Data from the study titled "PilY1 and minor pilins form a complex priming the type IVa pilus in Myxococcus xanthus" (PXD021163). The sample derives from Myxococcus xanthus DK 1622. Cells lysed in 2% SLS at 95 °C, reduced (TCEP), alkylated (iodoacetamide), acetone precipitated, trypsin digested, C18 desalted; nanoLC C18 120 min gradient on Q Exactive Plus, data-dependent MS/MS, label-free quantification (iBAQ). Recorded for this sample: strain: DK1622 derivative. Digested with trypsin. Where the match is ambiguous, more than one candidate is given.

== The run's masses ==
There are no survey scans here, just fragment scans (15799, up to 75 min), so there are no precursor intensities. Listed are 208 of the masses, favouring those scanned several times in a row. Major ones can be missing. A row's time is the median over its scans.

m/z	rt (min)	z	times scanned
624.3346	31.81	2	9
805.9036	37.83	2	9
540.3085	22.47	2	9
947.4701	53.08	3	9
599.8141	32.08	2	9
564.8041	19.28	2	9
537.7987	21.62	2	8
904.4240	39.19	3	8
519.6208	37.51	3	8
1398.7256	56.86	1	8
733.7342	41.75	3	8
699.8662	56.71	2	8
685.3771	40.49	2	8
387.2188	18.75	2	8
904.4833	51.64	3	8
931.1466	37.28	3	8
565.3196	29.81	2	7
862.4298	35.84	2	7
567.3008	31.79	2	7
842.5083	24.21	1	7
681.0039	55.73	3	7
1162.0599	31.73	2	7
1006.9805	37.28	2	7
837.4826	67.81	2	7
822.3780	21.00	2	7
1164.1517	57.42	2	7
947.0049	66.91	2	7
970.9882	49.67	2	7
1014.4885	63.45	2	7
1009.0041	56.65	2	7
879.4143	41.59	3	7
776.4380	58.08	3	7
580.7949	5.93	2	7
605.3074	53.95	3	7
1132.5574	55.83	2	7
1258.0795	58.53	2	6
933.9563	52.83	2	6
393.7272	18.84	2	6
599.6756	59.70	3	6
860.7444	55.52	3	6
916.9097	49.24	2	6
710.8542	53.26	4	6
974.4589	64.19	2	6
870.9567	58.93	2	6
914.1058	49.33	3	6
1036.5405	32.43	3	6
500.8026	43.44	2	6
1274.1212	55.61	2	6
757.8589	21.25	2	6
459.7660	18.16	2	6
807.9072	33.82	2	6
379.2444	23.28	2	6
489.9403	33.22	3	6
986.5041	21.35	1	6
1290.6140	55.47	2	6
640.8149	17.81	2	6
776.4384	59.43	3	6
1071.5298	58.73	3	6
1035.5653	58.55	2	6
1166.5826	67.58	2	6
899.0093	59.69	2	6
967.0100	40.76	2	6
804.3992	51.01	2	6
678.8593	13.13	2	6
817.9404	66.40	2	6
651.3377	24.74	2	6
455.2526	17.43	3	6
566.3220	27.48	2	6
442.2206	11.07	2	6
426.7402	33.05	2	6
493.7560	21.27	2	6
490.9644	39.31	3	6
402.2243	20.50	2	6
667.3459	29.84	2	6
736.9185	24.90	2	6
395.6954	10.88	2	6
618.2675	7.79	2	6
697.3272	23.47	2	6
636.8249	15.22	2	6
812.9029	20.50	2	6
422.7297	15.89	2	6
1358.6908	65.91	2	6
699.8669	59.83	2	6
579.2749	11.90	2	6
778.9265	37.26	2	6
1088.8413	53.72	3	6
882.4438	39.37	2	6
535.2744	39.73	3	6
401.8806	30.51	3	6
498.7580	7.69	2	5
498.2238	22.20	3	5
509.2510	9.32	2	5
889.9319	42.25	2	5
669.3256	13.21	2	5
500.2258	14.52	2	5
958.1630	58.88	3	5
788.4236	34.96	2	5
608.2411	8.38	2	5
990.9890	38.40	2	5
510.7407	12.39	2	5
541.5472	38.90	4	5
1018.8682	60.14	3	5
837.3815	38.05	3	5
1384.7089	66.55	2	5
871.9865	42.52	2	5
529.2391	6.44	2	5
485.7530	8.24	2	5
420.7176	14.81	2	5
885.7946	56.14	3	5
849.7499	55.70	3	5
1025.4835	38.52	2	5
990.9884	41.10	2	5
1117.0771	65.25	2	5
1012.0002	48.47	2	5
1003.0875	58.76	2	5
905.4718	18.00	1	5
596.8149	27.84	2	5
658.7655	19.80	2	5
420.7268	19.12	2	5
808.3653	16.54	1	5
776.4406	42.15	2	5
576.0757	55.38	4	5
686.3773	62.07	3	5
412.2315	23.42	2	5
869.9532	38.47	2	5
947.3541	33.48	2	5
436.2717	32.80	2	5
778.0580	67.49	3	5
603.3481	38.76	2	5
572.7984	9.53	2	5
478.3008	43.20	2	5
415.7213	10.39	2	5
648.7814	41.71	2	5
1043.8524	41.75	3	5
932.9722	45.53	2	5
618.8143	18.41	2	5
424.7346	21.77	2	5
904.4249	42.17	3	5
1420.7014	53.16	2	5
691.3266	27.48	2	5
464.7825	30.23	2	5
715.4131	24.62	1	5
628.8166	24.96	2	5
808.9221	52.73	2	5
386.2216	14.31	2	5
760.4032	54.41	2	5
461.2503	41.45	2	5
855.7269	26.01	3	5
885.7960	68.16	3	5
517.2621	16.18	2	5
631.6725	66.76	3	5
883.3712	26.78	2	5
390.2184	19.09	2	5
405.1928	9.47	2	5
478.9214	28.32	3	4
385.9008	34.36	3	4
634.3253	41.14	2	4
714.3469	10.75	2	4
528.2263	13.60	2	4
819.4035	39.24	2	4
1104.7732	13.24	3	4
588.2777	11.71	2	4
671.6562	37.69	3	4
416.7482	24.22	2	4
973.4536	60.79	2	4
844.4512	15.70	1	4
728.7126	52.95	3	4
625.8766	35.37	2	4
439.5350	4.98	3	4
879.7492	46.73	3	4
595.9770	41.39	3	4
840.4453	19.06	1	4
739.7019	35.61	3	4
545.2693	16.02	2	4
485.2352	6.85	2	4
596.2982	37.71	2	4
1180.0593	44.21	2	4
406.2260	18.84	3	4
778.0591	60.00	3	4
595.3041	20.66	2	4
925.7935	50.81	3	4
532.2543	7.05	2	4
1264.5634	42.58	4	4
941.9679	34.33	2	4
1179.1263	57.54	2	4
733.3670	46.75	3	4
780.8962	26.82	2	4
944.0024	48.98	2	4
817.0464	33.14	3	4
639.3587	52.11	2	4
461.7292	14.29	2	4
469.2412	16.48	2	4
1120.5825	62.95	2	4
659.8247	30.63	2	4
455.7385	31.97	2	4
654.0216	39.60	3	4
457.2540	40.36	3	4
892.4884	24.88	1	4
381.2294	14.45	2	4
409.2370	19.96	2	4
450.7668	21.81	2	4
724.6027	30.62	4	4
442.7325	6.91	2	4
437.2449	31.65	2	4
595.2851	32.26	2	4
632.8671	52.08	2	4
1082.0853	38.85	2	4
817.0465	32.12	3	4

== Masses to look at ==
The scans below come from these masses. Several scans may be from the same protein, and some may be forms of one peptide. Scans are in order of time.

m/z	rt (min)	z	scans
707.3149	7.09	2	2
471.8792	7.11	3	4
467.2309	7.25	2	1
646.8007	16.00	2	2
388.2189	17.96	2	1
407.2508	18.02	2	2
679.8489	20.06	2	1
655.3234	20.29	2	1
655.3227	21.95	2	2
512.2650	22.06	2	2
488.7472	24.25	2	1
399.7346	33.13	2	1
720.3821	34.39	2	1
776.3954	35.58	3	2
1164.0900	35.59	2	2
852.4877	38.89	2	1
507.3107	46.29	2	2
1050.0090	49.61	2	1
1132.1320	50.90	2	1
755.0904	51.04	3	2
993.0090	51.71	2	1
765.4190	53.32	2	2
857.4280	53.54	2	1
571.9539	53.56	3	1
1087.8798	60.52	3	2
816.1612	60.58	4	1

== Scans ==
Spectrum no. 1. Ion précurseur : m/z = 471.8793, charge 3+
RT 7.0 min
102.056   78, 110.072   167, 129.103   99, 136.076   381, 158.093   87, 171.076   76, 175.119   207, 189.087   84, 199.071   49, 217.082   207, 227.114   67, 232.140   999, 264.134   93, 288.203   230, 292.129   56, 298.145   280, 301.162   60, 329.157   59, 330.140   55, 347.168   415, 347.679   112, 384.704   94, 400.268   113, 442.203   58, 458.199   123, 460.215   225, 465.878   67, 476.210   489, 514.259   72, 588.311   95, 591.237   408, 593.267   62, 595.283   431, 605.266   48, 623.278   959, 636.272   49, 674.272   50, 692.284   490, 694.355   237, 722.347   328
Putative peptide: SRESYVTDEDGR (very high, 99%)
Annotated peaks: 102.06 is Imm-E, 136.08 is Imm-Y, 158.09 is y1-NH3, 175.12 is y1, 189.09 is internal ES-CO, 199.07 is internal ES-H2O, 217.08 is internal ES, 227.11 is b2-NH3, 232.14 is y2, 329.16 is y3-H2O, 330.14 is y3-NH3, 347.17 is y3, 442.20 is b4-H2O, 458.20 is y4-H2O, 460.22 is b4, 465.88 is prec-H2O³⁺, 476.21 is y4, 591.24 is y5, 595.28 is a5, 605.27 is b5-H2O, 623.28 is b5, 674.27 is y6-H2O, 692.28 is y6, 694.36 is a6, 722.35 is b6

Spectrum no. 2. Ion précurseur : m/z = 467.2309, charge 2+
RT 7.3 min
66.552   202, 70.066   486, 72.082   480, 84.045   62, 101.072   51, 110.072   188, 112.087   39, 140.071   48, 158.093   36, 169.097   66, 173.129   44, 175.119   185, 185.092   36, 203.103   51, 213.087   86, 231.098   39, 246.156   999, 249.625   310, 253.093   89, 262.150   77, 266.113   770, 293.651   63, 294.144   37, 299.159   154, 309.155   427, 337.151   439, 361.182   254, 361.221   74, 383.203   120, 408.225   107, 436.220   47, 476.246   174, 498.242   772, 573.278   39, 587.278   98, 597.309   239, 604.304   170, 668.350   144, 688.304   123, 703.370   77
Putative peptide: ETVQDVSR (high, 90%); or WTREDAR (very low, 5%)
More than one sequence is compatible with the scan.
Annotated peaks for the first candidate: 72.08 is Imm-V, 84.05 is Imm-E-H2O, 101.07 is Imm-Q, 112.09 is Imm-R-NH3, 158.09 is y1-NH3, 175.12 is y1, 203.10 is a2, 213.09 is b2-H2O, 231.10 is b2, 262.15 is y2, 293.65 is y5-H2O²⁺, 294.14 is y5-NH3²⁺, 361.22 is y3, 476.25 is y4, 587.28 is y5-NH3, 604.30 is y5, 703.37 is y6

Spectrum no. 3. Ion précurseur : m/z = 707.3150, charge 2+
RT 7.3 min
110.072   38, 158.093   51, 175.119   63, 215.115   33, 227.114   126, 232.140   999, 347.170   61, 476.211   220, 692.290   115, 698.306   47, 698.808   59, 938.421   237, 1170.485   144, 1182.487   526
Same neutral mass as scan 1, at another charge and at about the same time. The peaks in common include scan 1's y1, y2, y3, y4 and y6.
Putative peptide: SRESYVTDEDGR (very high, 99%)
Annotated peaks: 158.09 is y1-NH3, 175.12 is y1, 215.12 is y2-NH3, 227.11 is b2-NH3, 232.14 is y2, 347.17 is y3, 476.21 is y4, 692.29 is y6, 698.31 is prec-H2O²⁺, 698.81 is prec-NH3²⁺, 938.42 is b8, 1170.49 is y10, 1182.49 is b10

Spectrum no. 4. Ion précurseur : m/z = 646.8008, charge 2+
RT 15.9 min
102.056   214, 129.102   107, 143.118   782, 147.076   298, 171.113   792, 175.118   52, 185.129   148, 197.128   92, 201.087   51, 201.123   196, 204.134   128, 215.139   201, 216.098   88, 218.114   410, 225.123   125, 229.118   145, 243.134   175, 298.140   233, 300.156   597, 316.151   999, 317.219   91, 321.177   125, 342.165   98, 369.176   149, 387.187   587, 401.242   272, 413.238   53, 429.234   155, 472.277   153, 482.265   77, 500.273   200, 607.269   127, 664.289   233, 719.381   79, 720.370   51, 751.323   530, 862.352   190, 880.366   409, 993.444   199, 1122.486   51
Putative peptide: GLELESGGNDSSK (very high, 99%)
Annotated peaks: 102.06 is Imm-E, 129.10 is y1-H2O, 143.12 is a2, 171.11 is b2, 215.14 is internal LE-CO, 225.12 is internal LE-H2O, 243.13 is internal LE, 300.16 is b3, 321.18 is y3, 387.19 is internal LESG, 413.24 is b4, 607.27 is y6, 664.29 is y7, 751.32 is y8, 862.35 is y9-H2O, 880.37 is y9, 993.44 is y10, 1122.49 is y11

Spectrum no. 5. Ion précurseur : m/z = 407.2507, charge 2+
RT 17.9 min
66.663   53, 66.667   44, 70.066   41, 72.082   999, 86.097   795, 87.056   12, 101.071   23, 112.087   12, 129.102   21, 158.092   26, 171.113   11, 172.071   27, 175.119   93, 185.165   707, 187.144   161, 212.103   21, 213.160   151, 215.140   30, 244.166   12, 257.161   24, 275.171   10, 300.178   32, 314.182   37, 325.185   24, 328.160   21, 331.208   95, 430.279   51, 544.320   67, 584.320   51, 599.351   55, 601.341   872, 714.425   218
Putative peptide: VLGNVGVR (very high, 99%)
Annotated peaks: 72.08 is Imm-V, 86.10 is Imm-L/I, 87.06 is Imm-N, 112.09 is Imm-R-NH3, 158.09 is y1-NH3, 171.11 is internal LG, 172.07 is internal GN, 175.12 is y1, 185.17 is a2, 213.16 is b2, 257.16 is y2-NH3, 314.18 is y3-NH3, 328.16 is internal GNVG, 331.21 is y3, 430.28 is y4, 544.32 is y5, 584.32 is y6-NH3, 601.34 is y6, 714.43 is y7

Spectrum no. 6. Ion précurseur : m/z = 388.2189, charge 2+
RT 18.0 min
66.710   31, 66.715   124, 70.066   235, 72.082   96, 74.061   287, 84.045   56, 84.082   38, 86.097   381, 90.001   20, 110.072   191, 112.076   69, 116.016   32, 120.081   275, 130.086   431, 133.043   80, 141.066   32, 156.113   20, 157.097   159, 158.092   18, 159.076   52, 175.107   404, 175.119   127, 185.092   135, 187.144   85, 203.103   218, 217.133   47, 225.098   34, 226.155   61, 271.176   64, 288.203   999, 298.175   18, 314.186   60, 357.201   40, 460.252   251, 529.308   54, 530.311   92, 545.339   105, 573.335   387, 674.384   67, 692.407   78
Putative peptide: TTLGDIR (very high, 99%)
Annotated peaks: 74.06 is a1, 86.10 is Imm-L/I, 158.09 is y1-NH3, 175.11 is a2, 175.12 is y1, 185.09 is b2-H2O, 203.10 is b2, 271.18 is y2-NH3, 288.20 is y2, 298.18 is b3-H2O, 460.25 is y4, 573.34 is y5, 674.38 is y6

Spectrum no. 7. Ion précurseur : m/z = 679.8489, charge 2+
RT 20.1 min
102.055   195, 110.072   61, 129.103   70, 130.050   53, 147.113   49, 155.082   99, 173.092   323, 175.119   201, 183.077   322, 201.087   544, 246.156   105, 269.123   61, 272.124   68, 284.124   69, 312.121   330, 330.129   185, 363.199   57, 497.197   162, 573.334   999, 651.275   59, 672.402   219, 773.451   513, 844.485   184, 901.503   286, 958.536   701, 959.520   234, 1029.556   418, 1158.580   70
Putative peptide: EAEAGGATVPISTR (very high, 99%)
Annotated peaks: 102.06 is a1, 173.09 is a2, 175.12 is y1, 183.08 is b2-H2O, 201.09 is b2, 272.12 is internal AEA, 312.12 is b3-H2O, 330.13 is b3, 363.20 is y3, 497.20 is b6-H2O, 573.33 is y5, 672.40 is y6, 773.45 is y7, 844.49 is y8, 901.50 is y9, 958.54 is y10, 1029.56 is y11

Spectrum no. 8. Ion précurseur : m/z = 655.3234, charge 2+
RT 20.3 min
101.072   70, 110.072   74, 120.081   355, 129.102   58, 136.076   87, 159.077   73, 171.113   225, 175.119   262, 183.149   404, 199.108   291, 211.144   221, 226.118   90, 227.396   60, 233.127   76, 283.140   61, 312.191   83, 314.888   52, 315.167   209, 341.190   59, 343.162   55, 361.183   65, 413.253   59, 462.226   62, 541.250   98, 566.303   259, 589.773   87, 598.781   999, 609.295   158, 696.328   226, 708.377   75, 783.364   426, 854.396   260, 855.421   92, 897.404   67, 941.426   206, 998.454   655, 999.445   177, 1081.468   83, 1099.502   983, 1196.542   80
Putative peptide: LPTGSASSFTGER (very high, 99%)
Annotated peaks: 120.08 is Imm-F, 159.08 is internal TG, 171.11 is internal PT-CO, 175.12 is y1, 183.15 is a2, 199.11 is internal PT, 211.14 is b2, 312.19 is b3, 343.16 is internal PTGS, 361.18 is y3, 462.23 is y4, 541.25 is y11-H2O²⁺, 589.77 is y12-H2O²⁺, 598.78 is y12²⁺, 609.30 is y5, 696.33 is y6, 783.36 is y7, 854.40 is y8, 941.43 is y9, 998.45 is y10, 1099.50 is y11, 1196.54 is y12

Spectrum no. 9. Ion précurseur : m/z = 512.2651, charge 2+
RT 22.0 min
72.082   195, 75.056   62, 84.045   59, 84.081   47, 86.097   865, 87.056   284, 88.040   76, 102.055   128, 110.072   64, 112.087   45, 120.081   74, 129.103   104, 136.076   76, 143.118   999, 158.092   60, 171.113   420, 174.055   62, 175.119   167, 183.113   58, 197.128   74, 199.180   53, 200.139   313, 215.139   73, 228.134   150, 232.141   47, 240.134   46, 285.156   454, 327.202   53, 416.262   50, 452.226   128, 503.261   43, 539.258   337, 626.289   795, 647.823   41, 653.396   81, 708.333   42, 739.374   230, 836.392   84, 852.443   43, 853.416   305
Putative peptide: GINLSSGYGR (very high, 99%)
Annotated peaks: 86.10 is Imm-L/I, 87.06 is Imm-N, 112.09 is Imm-R-NH3, 136.08 is Imm-Y, 143.12 is a2, 158.09 is y1-NH3, 171.11 is b2, 175.12 is y1, 200.14 is internal IN-CO, 228.13 is internal IN, 232.14 is y2, 285.16 is b3, 452.23 is y4, 503.26 is prec-H2O²⁺, 539.26 is y5, 626.29 is y6, 739.37 is y7, 836.39 is y8-NH3, 853.42 is y8

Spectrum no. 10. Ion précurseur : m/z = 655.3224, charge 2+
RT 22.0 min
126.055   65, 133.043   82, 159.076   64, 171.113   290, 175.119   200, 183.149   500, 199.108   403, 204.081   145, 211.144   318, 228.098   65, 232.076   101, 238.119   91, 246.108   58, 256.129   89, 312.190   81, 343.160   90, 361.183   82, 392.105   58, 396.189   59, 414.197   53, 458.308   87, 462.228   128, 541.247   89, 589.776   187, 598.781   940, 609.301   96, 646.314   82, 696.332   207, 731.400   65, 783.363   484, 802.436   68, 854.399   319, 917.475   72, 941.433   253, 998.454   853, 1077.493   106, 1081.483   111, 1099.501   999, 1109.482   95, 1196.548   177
The same precursor as scan 8, but 2 min later. Shared peaks include that scan's y6, y7, y8, y9, y10, y11, y12 and y12²⁺.
Putative peptide: LPTGSASSFTGER (very high, 99%)
Annotated peaks: 159.08 is internal TG, 171.11 is internal PT-CO, 175.12 is y1, 183.15 is a2, 199.11 is internal PT, 211.14 is b2, 228.10 is internal TGS-H2O, 238.12 is internal PTG-H2O, 246.11 is internal TGS, 256.13 is internal PTG, 312.19 is b3, 343.16 is internal PTGS, 361.18 is y3, 414.20 is internal PTGSA, 462.23 is y4, 541.25 is y11-H2O²⁺, 589.78 is y12-H2O²⁺, 598.78 is y12²⁺, 609.30 is y5, 646.31 is prec-H2O²⁺, 696.33 is y6, 783.36 is y7, 854.40 is y8, 941.43 is y9, 998.45 is y10, 1081.48 is y11-H2O, 1099.50 is y11, 1196.55 is y12
Probably co-isolated: C(+57.02)AC(+57.02)DASADGLIR (2+), giving 232.08 is b2, 392.11 is b3, 458.31 is y4, 731.40 is y7, 802.44 is y8, 1077.49 is y10

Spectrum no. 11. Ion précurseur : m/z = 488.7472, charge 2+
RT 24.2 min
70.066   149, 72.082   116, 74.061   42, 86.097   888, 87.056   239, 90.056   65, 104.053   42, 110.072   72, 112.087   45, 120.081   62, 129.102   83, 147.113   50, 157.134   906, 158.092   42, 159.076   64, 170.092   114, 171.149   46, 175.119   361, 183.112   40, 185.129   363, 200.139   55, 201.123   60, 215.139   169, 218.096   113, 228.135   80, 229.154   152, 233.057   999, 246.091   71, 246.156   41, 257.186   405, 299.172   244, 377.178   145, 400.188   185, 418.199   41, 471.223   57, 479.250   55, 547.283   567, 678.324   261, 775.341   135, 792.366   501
Putative peptide: ALNMGLSDR (very high, 99%)
Annotated peaks: 86.10 is Imm-L/I, 87.06 is Imm-N, 104.05 is Imm-M, 112.09 is Imm-R-NH3, 157.13 is a2, 158.09 is y1-NH3, 175.12 is y1, 183.11 is internal LS-H2O, 185.13 is b2, 200.14 is internal LN-CO, 201.12 is internal LS, 218.10 is internal NM-CO, 228.14 is internal LN, 246.09 is internal NM, 299.17 is b3, 377.18 is y3, 547.28 is y5, 678.32 is y6, 775.34 is y7-NH3, 792.37 is y7

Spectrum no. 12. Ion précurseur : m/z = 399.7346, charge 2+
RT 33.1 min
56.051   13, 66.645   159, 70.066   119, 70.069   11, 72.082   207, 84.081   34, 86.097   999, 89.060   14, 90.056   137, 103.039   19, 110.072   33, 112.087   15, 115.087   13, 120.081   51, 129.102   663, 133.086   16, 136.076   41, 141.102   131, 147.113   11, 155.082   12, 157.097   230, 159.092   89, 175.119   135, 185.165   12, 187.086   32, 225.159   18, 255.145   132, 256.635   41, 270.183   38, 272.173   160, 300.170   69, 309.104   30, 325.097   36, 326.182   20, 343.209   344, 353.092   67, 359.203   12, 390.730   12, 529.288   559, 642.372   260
Putative peptide: GVLWAPR (very high, 99%)
Annotated peaks: 70.07 is Imm-P, 72.08 is Imm-V, 86.10 is Imm-L/I, 112.09 is Imm-R-NH3, 129.10 is a2, 157.10 is b2, 159.09 is Imm-W, 175.12 is y1, 255.15 is y2-NH3, 256.64 is y4-NH3²⁺, 270.18 is b3, 272.17 is y2, 300.17 is internal LW, 326.18 is y3-NH3, 343.21 is y3, 390.73 is prec-H2O²⁺, 529.29 is y4, 642.37 is y5

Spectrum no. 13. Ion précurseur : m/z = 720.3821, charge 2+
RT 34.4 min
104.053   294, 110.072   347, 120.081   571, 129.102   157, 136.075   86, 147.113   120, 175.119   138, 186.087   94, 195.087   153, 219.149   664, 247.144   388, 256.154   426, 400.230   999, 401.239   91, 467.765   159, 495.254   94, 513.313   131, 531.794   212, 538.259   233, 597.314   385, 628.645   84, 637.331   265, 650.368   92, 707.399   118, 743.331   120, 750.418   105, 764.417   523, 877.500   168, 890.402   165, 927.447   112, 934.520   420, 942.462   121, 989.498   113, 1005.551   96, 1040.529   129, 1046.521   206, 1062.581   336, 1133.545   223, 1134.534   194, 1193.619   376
Putative peptide: FVMGAGLGGHIPAGR (very high, 99%)
Annotated peaks: 104.05 is Imm-M, 110.07 is Imm-H, 120.08 is Imm-F, 175.12 is y1, 186.09 is internal GAG, 195.09 is internal GH, 219.15 is a2, 247.14 is b2, 400.23 is y4, 467.77 is y10²⁺, 513.31 is y5, 531.79 is y12²⁺, 597.31 is y13²⁺, 650.37 is y6, 707.40 is y7, 764.42 is y8, 877.50 is y9, 927.45 is b10, 934.52 is y10, 1005.55 is y11, 1040.53 is b11, 1062.58 is y12, 1193.62 is y13

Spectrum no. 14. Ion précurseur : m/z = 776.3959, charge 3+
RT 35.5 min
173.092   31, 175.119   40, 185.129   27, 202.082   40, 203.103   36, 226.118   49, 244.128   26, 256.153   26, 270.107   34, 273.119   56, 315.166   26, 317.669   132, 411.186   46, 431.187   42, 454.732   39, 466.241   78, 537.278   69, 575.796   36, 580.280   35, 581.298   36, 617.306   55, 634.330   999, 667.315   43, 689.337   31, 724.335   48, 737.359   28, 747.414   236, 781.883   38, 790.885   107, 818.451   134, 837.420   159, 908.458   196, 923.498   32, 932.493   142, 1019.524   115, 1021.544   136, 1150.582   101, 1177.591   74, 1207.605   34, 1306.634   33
Putative peptide: ATAAQHSGIALEGTSNALPAGSFR (very high, 99%)
Annotated peaks: 173.09 is b2, 175.12 is y1, 185.13 is internal IA, 202.08 is internal SN, 226.12 is b3-H2O, 244.13 is b3, 273.12 is internal SNA, 315.17 is b4, 317.67 is y6²⁺, 454.73 is b10²⁺, 466.24 is y4, 537.28 is y5, 575.80 is b12²⁺, 580.28 is b6, 617.31 is y6-NH3, 634.33 is y6, 667.32 is b7, 689.34 is b15-H2O²⁺, 724.34 is b8, 747.41 is y7, 781.88 is b17-H2O²⁺, 790.89 is b17²⁺, 818.45 is y8, 837.42 is b9, 908.46 is b10, 932.49 is y9, 1019.52 is y10, 1021.54 is b11, 1150.58 is b12, 1177.59 is y12, 1207.61 is b13, 1306.63 is y13

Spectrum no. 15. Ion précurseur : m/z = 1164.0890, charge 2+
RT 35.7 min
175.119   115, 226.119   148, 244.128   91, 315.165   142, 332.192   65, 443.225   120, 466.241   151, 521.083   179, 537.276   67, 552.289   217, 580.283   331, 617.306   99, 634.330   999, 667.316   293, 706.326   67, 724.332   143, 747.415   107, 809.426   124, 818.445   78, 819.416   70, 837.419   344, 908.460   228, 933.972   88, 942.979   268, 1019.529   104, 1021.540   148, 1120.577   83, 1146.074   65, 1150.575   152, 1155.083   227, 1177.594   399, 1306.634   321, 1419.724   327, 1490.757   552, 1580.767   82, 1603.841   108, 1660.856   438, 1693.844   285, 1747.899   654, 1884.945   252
Same neutral mass as scan 14, in a different charge state and at about the same time. Shared peaks include scan 14's y4, y5, y6, y7, y8, y10, y12 and y13.
Putative peptide: ATAAQHSGIALEGTSNALPAGSFR (very high, 99%)
Annotated peaks: 175.12 is y1, 226.12 is b3-H2O, 244.13 is b3, 315.17 is b4, 443.23 is b5, 466.24 is y4, 537.28 is y5, 552.29 is a6, 580.28 is b6, 617.31 is y6-NH3, 634.33 is y6, 667.32 is b7, 706.33 is b8-H2O, 724.33 is b8, 747.42 is y7, 809.43 is a9, 818.45 is y8, 819.42 is b9-H2O, 837.42 is b9, 908.46 is b10, 933.97 is y19-H2O²⁺, 942.98 is y19²⁺, 1019.53 is y10, 1021.54 is b11, 1120.58 is y11, 1150.58 is b12, 1155.08 is prec-H2O²⁺, 1177.59 is y12, 1306.63 is y13, 1419.72 is y14, 1490.76 is y15, 1580.77 is b17, 1603.84 is y16, 1660.86 is y17, 1693.84 is b18, 1747.90 is y18, 1884.95 is y19

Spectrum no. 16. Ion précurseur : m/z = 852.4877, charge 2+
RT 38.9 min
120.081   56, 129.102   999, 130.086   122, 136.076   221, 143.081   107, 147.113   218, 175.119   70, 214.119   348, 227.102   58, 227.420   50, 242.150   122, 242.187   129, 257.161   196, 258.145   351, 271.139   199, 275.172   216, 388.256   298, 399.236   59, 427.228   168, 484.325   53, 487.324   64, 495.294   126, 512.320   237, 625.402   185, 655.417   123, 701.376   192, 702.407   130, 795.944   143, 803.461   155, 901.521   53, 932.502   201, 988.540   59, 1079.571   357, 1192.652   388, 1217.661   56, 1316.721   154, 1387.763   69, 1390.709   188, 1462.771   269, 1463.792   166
Putative peptide: IKGNVLFETGSAVIQK (very high, 99%)
Annotated peaks: 120.08 is Imm-F, 129.10 is y1-H2O, 130.09 is y1-NH3, 147.11 is y1, 214.12 is internal NV, 242.15 is internal IQ, 242.19 is b2, 257.16 is y2-H2O, 258.15 is y2-NH3, 271.14 is internal GNV, 275.17 is y2, 388.26 is y3, 399.24 is internal KGNV, 484.33 is a5, 487.32 is y4, 495.29 is b5-NH3, 512.32 is b5, 625.40 is b6, 702.41 is y7, 795.94 is y15²⁺, 803.46 is y8, 901.52 is b8, 932.50 is y9, 1079.57 is y10, 1192.65 is y11, 1217.66 is b12, 1316.72 is b13, 1387.76 is y13-H2O, 1462.77 is y14

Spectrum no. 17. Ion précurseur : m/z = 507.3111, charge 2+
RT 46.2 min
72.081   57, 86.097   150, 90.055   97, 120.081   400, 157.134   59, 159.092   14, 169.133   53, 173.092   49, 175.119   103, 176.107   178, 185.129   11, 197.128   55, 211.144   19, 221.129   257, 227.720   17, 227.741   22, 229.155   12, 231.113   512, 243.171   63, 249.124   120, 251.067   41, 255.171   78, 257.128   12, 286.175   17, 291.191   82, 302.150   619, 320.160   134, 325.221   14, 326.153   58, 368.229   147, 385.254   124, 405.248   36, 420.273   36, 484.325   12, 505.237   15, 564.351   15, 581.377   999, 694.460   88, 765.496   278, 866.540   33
Putative peptide: FTALPVPIR (very high, 99%)
Annotated peaks: 72.08 is Imm-V, 86.10 is Imm-L/I, 120.08 is Imm-F, 157.13 is internal AL-CO, 169.13 is internal PV-CO, 173.09 is internal TA, 175.12 is y1, 185.13 is internal AL, 197.13 is internal PV, 211.14 is internal LP, 221.13 is a2, 231.11 is b2-H2O, 249.12 is b2, 286.18 is internal TAL, 291.19 is y5²⁺, 302.15 is b3-H2O, 320.16 is b3, 368.23 is y3-NH3, 385.25 is y3, 484.33 is y4, 564.35 is y5-NH3, 581.38 is y5, 694.46 is y6, 765.50 is y7, 866.54 is y8

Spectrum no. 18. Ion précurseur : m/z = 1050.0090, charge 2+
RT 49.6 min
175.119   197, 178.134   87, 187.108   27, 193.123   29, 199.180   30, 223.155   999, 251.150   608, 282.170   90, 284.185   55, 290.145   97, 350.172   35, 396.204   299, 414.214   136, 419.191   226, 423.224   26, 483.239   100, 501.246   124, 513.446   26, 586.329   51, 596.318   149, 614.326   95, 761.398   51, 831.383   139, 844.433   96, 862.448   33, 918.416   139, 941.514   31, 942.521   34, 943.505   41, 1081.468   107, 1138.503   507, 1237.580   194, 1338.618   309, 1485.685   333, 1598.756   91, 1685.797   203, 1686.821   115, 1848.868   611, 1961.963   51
Putative peptide: HIYSLFTVGYSPSIDEDR (very high, 99%)
Annotated peaks: 175.12 is y1, 223.16 is a2, 251.15 is b2, 290.15 is y2, 396.20 is b3-H2O, 414.21 is b3, 419.19 is y3, 483.24 is b4-H2O, 501.25 is b4, 596.32 is b5-H2O, 614.33 is b5, 761.40 is b6, 831.38 is y7, 844.43 is b7-H2O, 862.45 is b7, 918.42 is y8, 943.51 is b8-H2O, 1081.47 is y9, 1138.50 is y10, 1237.58 is y11, 1338.62 is y12, 1485.69 is y13, 1598.76 is y14, 1685.80 is y15, 1848.87 is y16, 1961.96 is y17

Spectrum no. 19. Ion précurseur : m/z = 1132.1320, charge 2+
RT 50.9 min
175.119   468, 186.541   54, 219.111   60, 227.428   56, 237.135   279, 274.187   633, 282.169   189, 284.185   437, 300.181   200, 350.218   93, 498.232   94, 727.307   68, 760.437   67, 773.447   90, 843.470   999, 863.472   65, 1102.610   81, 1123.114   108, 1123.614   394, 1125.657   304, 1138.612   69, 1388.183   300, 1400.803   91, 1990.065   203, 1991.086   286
Putative peptide: VHLLDREQFPVGVSLVAEVR (high, 90%)
Annotated peaks: 175.12 is y1, 237.14 is b2, 274.19 is y2, 350.22 is b3, 773.45 is y7, 843.47 is y15²⁺, 863.47 is b7, 1123.11 is prec-H2O²⁺, 1123.61 is prec-NH3²⁺, 1125.66 is y11, 1138.61 is b9, 1400.80 is y13, 1990.07 is b18

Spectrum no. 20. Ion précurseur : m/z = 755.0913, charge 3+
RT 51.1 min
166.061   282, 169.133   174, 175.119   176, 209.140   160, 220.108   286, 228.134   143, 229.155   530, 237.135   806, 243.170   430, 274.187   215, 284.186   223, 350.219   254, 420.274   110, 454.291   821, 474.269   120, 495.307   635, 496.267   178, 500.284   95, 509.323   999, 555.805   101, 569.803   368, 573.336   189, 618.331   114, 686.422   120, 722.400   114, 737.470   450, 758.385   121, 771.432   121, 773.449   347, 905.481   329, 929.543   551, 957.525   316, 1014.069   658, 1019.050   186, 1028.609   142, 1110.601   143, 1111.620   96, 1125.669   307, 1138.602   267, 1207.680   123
The same neutral mass as scan 19, at another charge and at about the same time. Recurring here: scan 19's b2, b3, b9, y1, y2, y7 and y11.
Putative peptide: VHLLDREQFPVGVSLVAEVR (very high, 99%)
Annotated peaks: 175.12 is y1, 209.14 is a2, 237.14 is b2, 274.19 is y2, 350.22 is b3, 474.27 is y4, 496.27 is b8²⁺, 569.80 is b9²⁺, 573.34 is y5, 618.33 is b10²⁺, 686.42 is y6, 773.45 is y7, 929.54 is y9, 957.53 is y17²⁺, 1014.07 is y18²⁺, 1028.61 is y10, 1110.60 is a9, 1125.67 is y11, 1138.60 is b9

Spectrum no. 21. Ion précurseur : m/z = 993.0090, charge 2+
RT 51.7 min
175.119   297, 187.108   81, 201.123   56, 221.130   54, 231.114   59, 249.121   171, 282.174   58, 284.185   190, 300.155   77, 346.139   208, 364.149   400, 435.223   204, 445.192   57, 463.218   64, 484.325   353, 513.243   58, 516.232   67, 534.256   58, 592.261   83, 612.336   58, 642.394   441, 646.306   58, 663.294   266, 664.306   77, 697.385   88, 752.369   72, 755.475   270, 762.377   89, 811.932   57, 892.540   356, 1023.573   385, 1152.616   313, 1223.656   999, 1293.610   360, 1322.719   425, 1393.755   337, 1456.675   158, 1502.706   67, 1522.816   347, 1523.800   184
Putative peptide: FTDVEAVAEMHLGTPLVR (very high, 99%)
Annotated peaks: 175.12 is y1, 221.13 is a2, 231.11 is b2-H2O, 249.12 is b2, 300.16 is internal VEA, 346.14 is b3-H2O, 364.15 is b3, 435.22 is a4, 445.19 is internal TDVE, 463.22 is b4, 484.33 is y4, 592.26 is b5, 612.34 is y11²⁺, 642.39 is y6, 663.29 is b6, 697.39 is y13²⁺, 755.48 is y7, 762.38 is b7, 892.54 is y8, 1023.57 is y9, 1152.62 is y10, 1223.66 is y11, 1322.72 is y12, 1393.76 is y13, 1522.82 is y14

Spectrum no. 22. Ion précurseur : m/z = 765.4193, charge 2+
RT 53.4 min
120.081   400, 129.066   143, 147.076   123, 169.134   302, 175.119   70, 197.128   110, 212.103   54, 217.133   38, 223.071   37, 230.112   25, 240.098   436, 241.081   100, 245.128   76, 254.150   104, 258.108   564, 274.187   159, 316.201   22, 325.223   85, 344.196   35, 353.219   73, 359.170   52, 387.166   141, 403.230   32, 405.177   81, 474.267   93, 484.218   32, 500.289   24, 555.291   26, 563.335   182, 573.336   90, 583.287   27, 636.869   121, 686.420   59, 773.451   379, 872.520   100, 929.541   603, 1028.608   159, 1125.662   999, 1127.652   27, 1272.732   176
Against scan 19, the neutral mass is about 733.43 Da lighter. The peaks in common include scan 19's y1, y2, y7 and y11. Shifted by that mass: scan 19's b9 to 405.18 (b3 here).
Putative peptide: EQFPVGVSLVAEVR (very high, 99%)
Annotated peaks: 120.08 is Imm-F, 169.13 is internal PV-CO, 175.12 is y1, 197.13 is internal PV, 217.13 is internal FP-CO, 230.11 is a2, 240.10 is b2-H2O, 241.08 is b2-NH3, 245.13 is internal FP, 254.15 is internal PVG, 258.11 is b2, 274.19 is y2, 344.20 is internal FPV, 353.22 is internal PVGV, 387.17 is b3-H2O, 403.23 is y3, 405.18 is b3, 474.27 is y4, 484.22 is b4-H2O, 563.34 is y11²⁺, 573.34 is y5, 583.29 is b5-H2O, 636.87 is y12²⁺, 686.42 is y6, 773.45 is y7, 872.52 is y8, 929.54 is y9, 1028.61 is y10, 1125.66 is y11, 1272.73 is y12

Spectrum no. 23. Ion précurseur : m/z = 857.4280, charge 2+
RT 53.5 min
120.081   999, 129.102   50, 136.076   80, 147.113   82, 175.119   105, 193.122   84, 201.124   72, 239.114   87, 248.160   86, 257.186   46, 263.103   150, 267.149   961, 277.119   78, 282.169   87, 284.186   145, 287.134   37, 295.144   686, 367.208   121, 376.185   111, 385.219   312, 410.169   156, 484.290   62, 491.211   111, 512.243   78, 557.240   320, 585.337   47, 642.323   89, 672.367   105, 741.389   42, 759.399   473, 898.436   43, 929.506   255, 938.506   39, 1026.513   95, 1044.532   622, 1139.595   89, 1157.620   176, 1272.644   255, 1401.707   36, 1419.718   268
Putative peptide: FFFDIDAVSSTVHTK (very high, 99%)
Annotated peaks: 120.08 is Imm-F, 129.10 is y1-H2O, 147.11 is y1, 201.12 is internal TV, 239.11 is internal HT, 248.16 is y2, 263.10 is internal FD, 267.15 is a2, 295.14 is b2, 367.21 is y3-H2O, 376.19 is internal FDI, 385.22 is y3, 410.17 is internal FFD, 484.29 is y4, 491.21 is internal FDID, 557.24 is b4, 585.34 is y5, 672.37 is y6, 741.39 is y7-H2O, 759.40 is y7, 929.51 is y9, 1026.51 is y10-H2O, 1044.53 is y10, 1157.62 is y11, 1272.64 is y12, 1401.71 is y13-H2O, 1419.72 is y13

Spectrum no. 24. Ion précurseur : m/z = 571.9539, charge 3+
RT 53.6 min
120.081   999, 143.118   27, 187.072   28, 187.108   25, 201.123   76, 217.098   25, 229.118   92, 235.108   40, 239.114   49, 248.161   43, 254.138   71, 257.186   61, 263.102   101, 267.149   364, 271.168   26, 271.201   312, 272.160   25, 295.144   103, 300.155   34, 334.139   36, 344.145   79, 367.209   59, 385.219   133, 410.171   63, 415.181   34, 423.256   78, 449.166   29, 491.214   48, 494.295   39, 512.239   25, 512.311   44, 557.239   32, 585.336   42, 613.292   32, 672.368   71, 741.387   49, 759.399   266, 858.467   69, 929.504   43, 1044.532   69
The same neutral mass as scan 23, in a different charge state and at about the same time. Shared peaks include that scan's b4, y2, y3, y5, y6, y7, y9 and y10.
Putative peptide: FFFDIDAVSSTVHTK (very high, 99%)
Annotated peaks: 120.08 is Imm-F, 187.07 is internal DA, 187.11 is internal VS, 201.12 is internal TV, 229.12 is internal DI, 235.11 is internal FD-CO, 239.11 is internal HT, 248.16 is y2, 263.10 is internal FD, 267.15 is a2, 295.14 is b2, 300.16 is internal IDA, 344.15 is internal DID, 367.21 is y3-H2O, 385.22 is y3, 410.17 is internal FFD, 415.18 is internal DIDA, 491.21 is internal FDID, 557.24 is b4, 585.34 is y5, 672.37 is y6, 741.39 is y7-H2O, 759.40 is y7, 858.47 is y8, 929.50 is y9, 1044.53 is y10

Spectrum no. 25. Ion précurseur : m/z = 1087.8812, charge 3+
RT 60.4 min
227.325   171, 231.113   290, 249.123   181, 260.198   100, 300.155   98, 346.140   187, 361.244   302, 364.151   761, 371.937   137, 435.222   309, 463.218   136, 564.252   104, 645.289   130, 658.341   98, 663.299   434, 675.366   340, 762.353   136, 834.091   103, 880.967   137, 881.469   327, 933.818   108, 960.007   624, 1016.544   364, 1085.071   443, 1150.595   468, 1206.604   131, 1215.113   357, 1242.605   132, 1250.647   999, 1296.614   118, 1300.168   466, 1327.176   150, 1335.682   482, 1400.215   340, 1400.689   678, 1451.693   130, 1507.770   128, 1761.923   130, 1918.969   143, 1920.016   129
Relative to scan 21, this peptide measures about 1276.62 Da heavier. Shared peaks include that scan's b2, b3, b4 and b6. Moved by the same mass, divided by the ion's charge: that scan's y11²⁺ to 1250.65 (y22²⁺ here), y13²⁺ to 1335.68 (y24²⁺ here).
Putative peptide: FTDVEAVAEMHLGTPLVRPFNFDQADTLK (very high, 99%)
Annotated peaks: 231.11 is b2-H2O, 249.12 is b2, 260.20 is y2, 300.16 is internal VEA, 346.14 is b3-H2O, 361.24 is y3, 364.15 is b3, 435.22 is a4, 463.22 is b4, 645.29 is b6-H2O, 658.34 is y6-NH3, 663.30 is b6, 675.37 is y6, 762.35 is b7, 880.97 is y15²⁺, 960.01 is y17²⁺, 1016.54 is y18²⁺, 1085.07 is y19²⁺, 1150.60 is y20²⁺, 1206.60 is y21-NH3²⁺, 1215.11 is y21²⁺, 1250.65 is y22²⁺, 1300.17 is y23²⁺, 1327.18 is y24-NH3²⁺, 1335.68 is y24²⁺, 1400.22 is y25²⁺, 1918.97 is y17

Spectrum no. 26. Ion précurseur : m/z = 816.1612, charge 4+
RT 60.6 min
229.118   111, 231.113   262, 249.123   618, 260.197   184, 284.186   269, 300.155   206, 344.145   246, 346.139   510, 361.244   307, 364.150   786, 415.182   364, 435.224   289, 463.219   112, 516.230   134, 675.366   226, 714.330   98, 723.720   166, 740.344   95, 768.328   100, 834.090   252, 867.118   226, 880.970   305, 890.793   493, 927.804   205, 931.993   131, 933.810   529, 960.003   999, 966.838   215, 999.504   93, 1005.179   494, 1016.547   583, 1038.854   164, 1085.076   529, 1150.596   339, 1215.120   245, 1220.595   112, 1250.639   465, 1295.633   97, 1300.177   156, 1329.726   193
Same neutral mass as scan 25, at another charge and at about the same time. The peaks in common include that scan's y15²⁺, y17²⁺, y18²⁺, y19²⁺, y20²⁺, y21²⁺, y22²⁺ and y23²⁺.
Putative peptide: FTDVEAVAEMHLGTPLVRPFNFDQADTLK (very high, 99%)
Annotated peaks: 229.12 is internal VE, 231.11 is b2-H2O, 249.12 is b2, 260.20 is y2, 300.16 is internal VEA, 344.15 is internal DVE, 346.14 is b3-H2O, 361.24 is y3, 364.15 is b3, 415.18 is internal DVEA, 435.22 is a4, 463.22 is b4, 675.37 is y6, 723.72 is y19³⁺, 834.09 is y22³⁺, 867.12 is y23³⁺, 880.97 is y15²⁺, 890.79 is y24³⁺, 933.81 is y25³⁺, 960.00 is y17²⁺, 966.84 is y26³⁺, 1005.18 is y27³⁺, 1016.55 is y18²⁺, 1038.85 is y28³⁺, 1085.08 is y19²⁺, 1150.60 is y20²⁺, 1215.12 is y21²⁺, 1250.64 is y22²⁺, 1295.63 is y11, 1300.18 is y23²⁺

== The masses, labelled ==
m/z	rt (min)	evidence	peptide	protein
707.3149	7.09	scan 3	SRESYVTDEDGR	Lipoprotein (Q1CX74)
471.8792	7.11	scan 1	SRESYVTDEDGR	Lipoprotein (Q1CX74)
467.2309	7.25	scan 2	ETVQDVSR	-
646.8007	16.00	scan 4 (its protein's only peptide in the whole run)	GLELESGGNDSSK	Serine/threonine protein kinase (Q1DB32) (rests on one peptide)
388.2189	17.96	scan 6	TTLGDIR	OmpA domain protein (Q1DAK4)
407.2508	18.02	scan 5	VLGNVGVR	OmpA domain protein (Q1DAK4)
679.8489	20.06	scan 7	EAEAGGATVPISTR	Uncharacterized protein (Q1DE44)
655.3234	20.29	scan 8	LPTGSASSFTGER	OmpA domain protein (Q1DAK4)
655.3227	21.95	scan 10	LPTGSASSFTGER	OmpA domain protein (Q1DAK4)
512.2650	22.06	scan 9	GINLSSGYGR	OmpA domain protein (Q1DAK4)
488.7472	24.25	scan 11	ALNMGLSDR	OmpA domain protein (Q1DAK4)
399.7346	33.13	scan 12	GVLWAPR	OmpA domain protein (Q1DAK4)
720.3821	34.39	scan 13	FVMGAGLGGHIPAGR	Conserved domain protein (Q1DF48)
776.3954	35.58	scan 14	ATAAQHSGIALEGTSNALPAGSFR	OmpA domain protein (Q1DAK4)
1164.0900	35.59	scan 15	ATAAQHSGIALEGTSNALPAGSFR	OmpA domain protein (Q1DAK4)
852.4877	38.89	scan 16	IKGNVLFETGSAVIQK	OmpA domain protein (Q1DAK4)
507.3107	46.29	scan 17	FTALPVPIR	OmpA domain protein (Q1DAK4)
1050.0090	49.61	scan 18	HIYSLFTVGYSPSIDEDR	Conserved domain protein (Q1DF48)
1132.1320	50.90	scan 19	VHLLDREQFPVGVSLVAEVR	OmpA domain protein (Q1DAK4)
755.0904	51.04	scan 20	VHLLDREQFPVGVSLVAEVR	OmpA domain protein (Q1DAK4)
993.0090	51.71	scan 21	FTDVEAVAEMHLGTPLVR	OmpA domain protein (Q1DAK4)
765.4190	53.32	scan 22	EQFPVGVSLVAEVR	OmpA domain protein (Q1DAK4)
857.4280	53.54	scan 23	FFFDIDAVSSTVHTK	Conserved domain protein (Q1DF48)
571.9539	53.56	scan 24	FFFDIDAVSSTVHTK	Conserved domain protein (Q1DF48)
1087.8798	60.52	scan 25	FTDVEAVAEMHLGTPLVRPFNFDQADTLK	OmpA domain protein (Q1DAK4)
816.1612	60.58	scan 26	FTDVEAVAEMHLGTPLVRPFNFDQADTLK	OmpA domain protein (Q1DAK4)

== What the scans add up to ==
- Scans 5, 6, 8, 9, 10, 11, 12, 14, 15, 16, 17, 19, 20, 21, 22, 25 and 26: 13 peptides of OmpA domain protein (MXAN_2090, Q1DAK4). These scans cover residues 43-66, 146-152, 157-196, 203-219, 251-279, 305-314, 495-510 and 545-553 of its 639 residues.
- Scans 13, 18, 23 and 24: 3 peptides of Conserved domain protein (MXAN_0455, Q1DF48). These scans cover residues 450-467 and 470-499 of its 576 residues.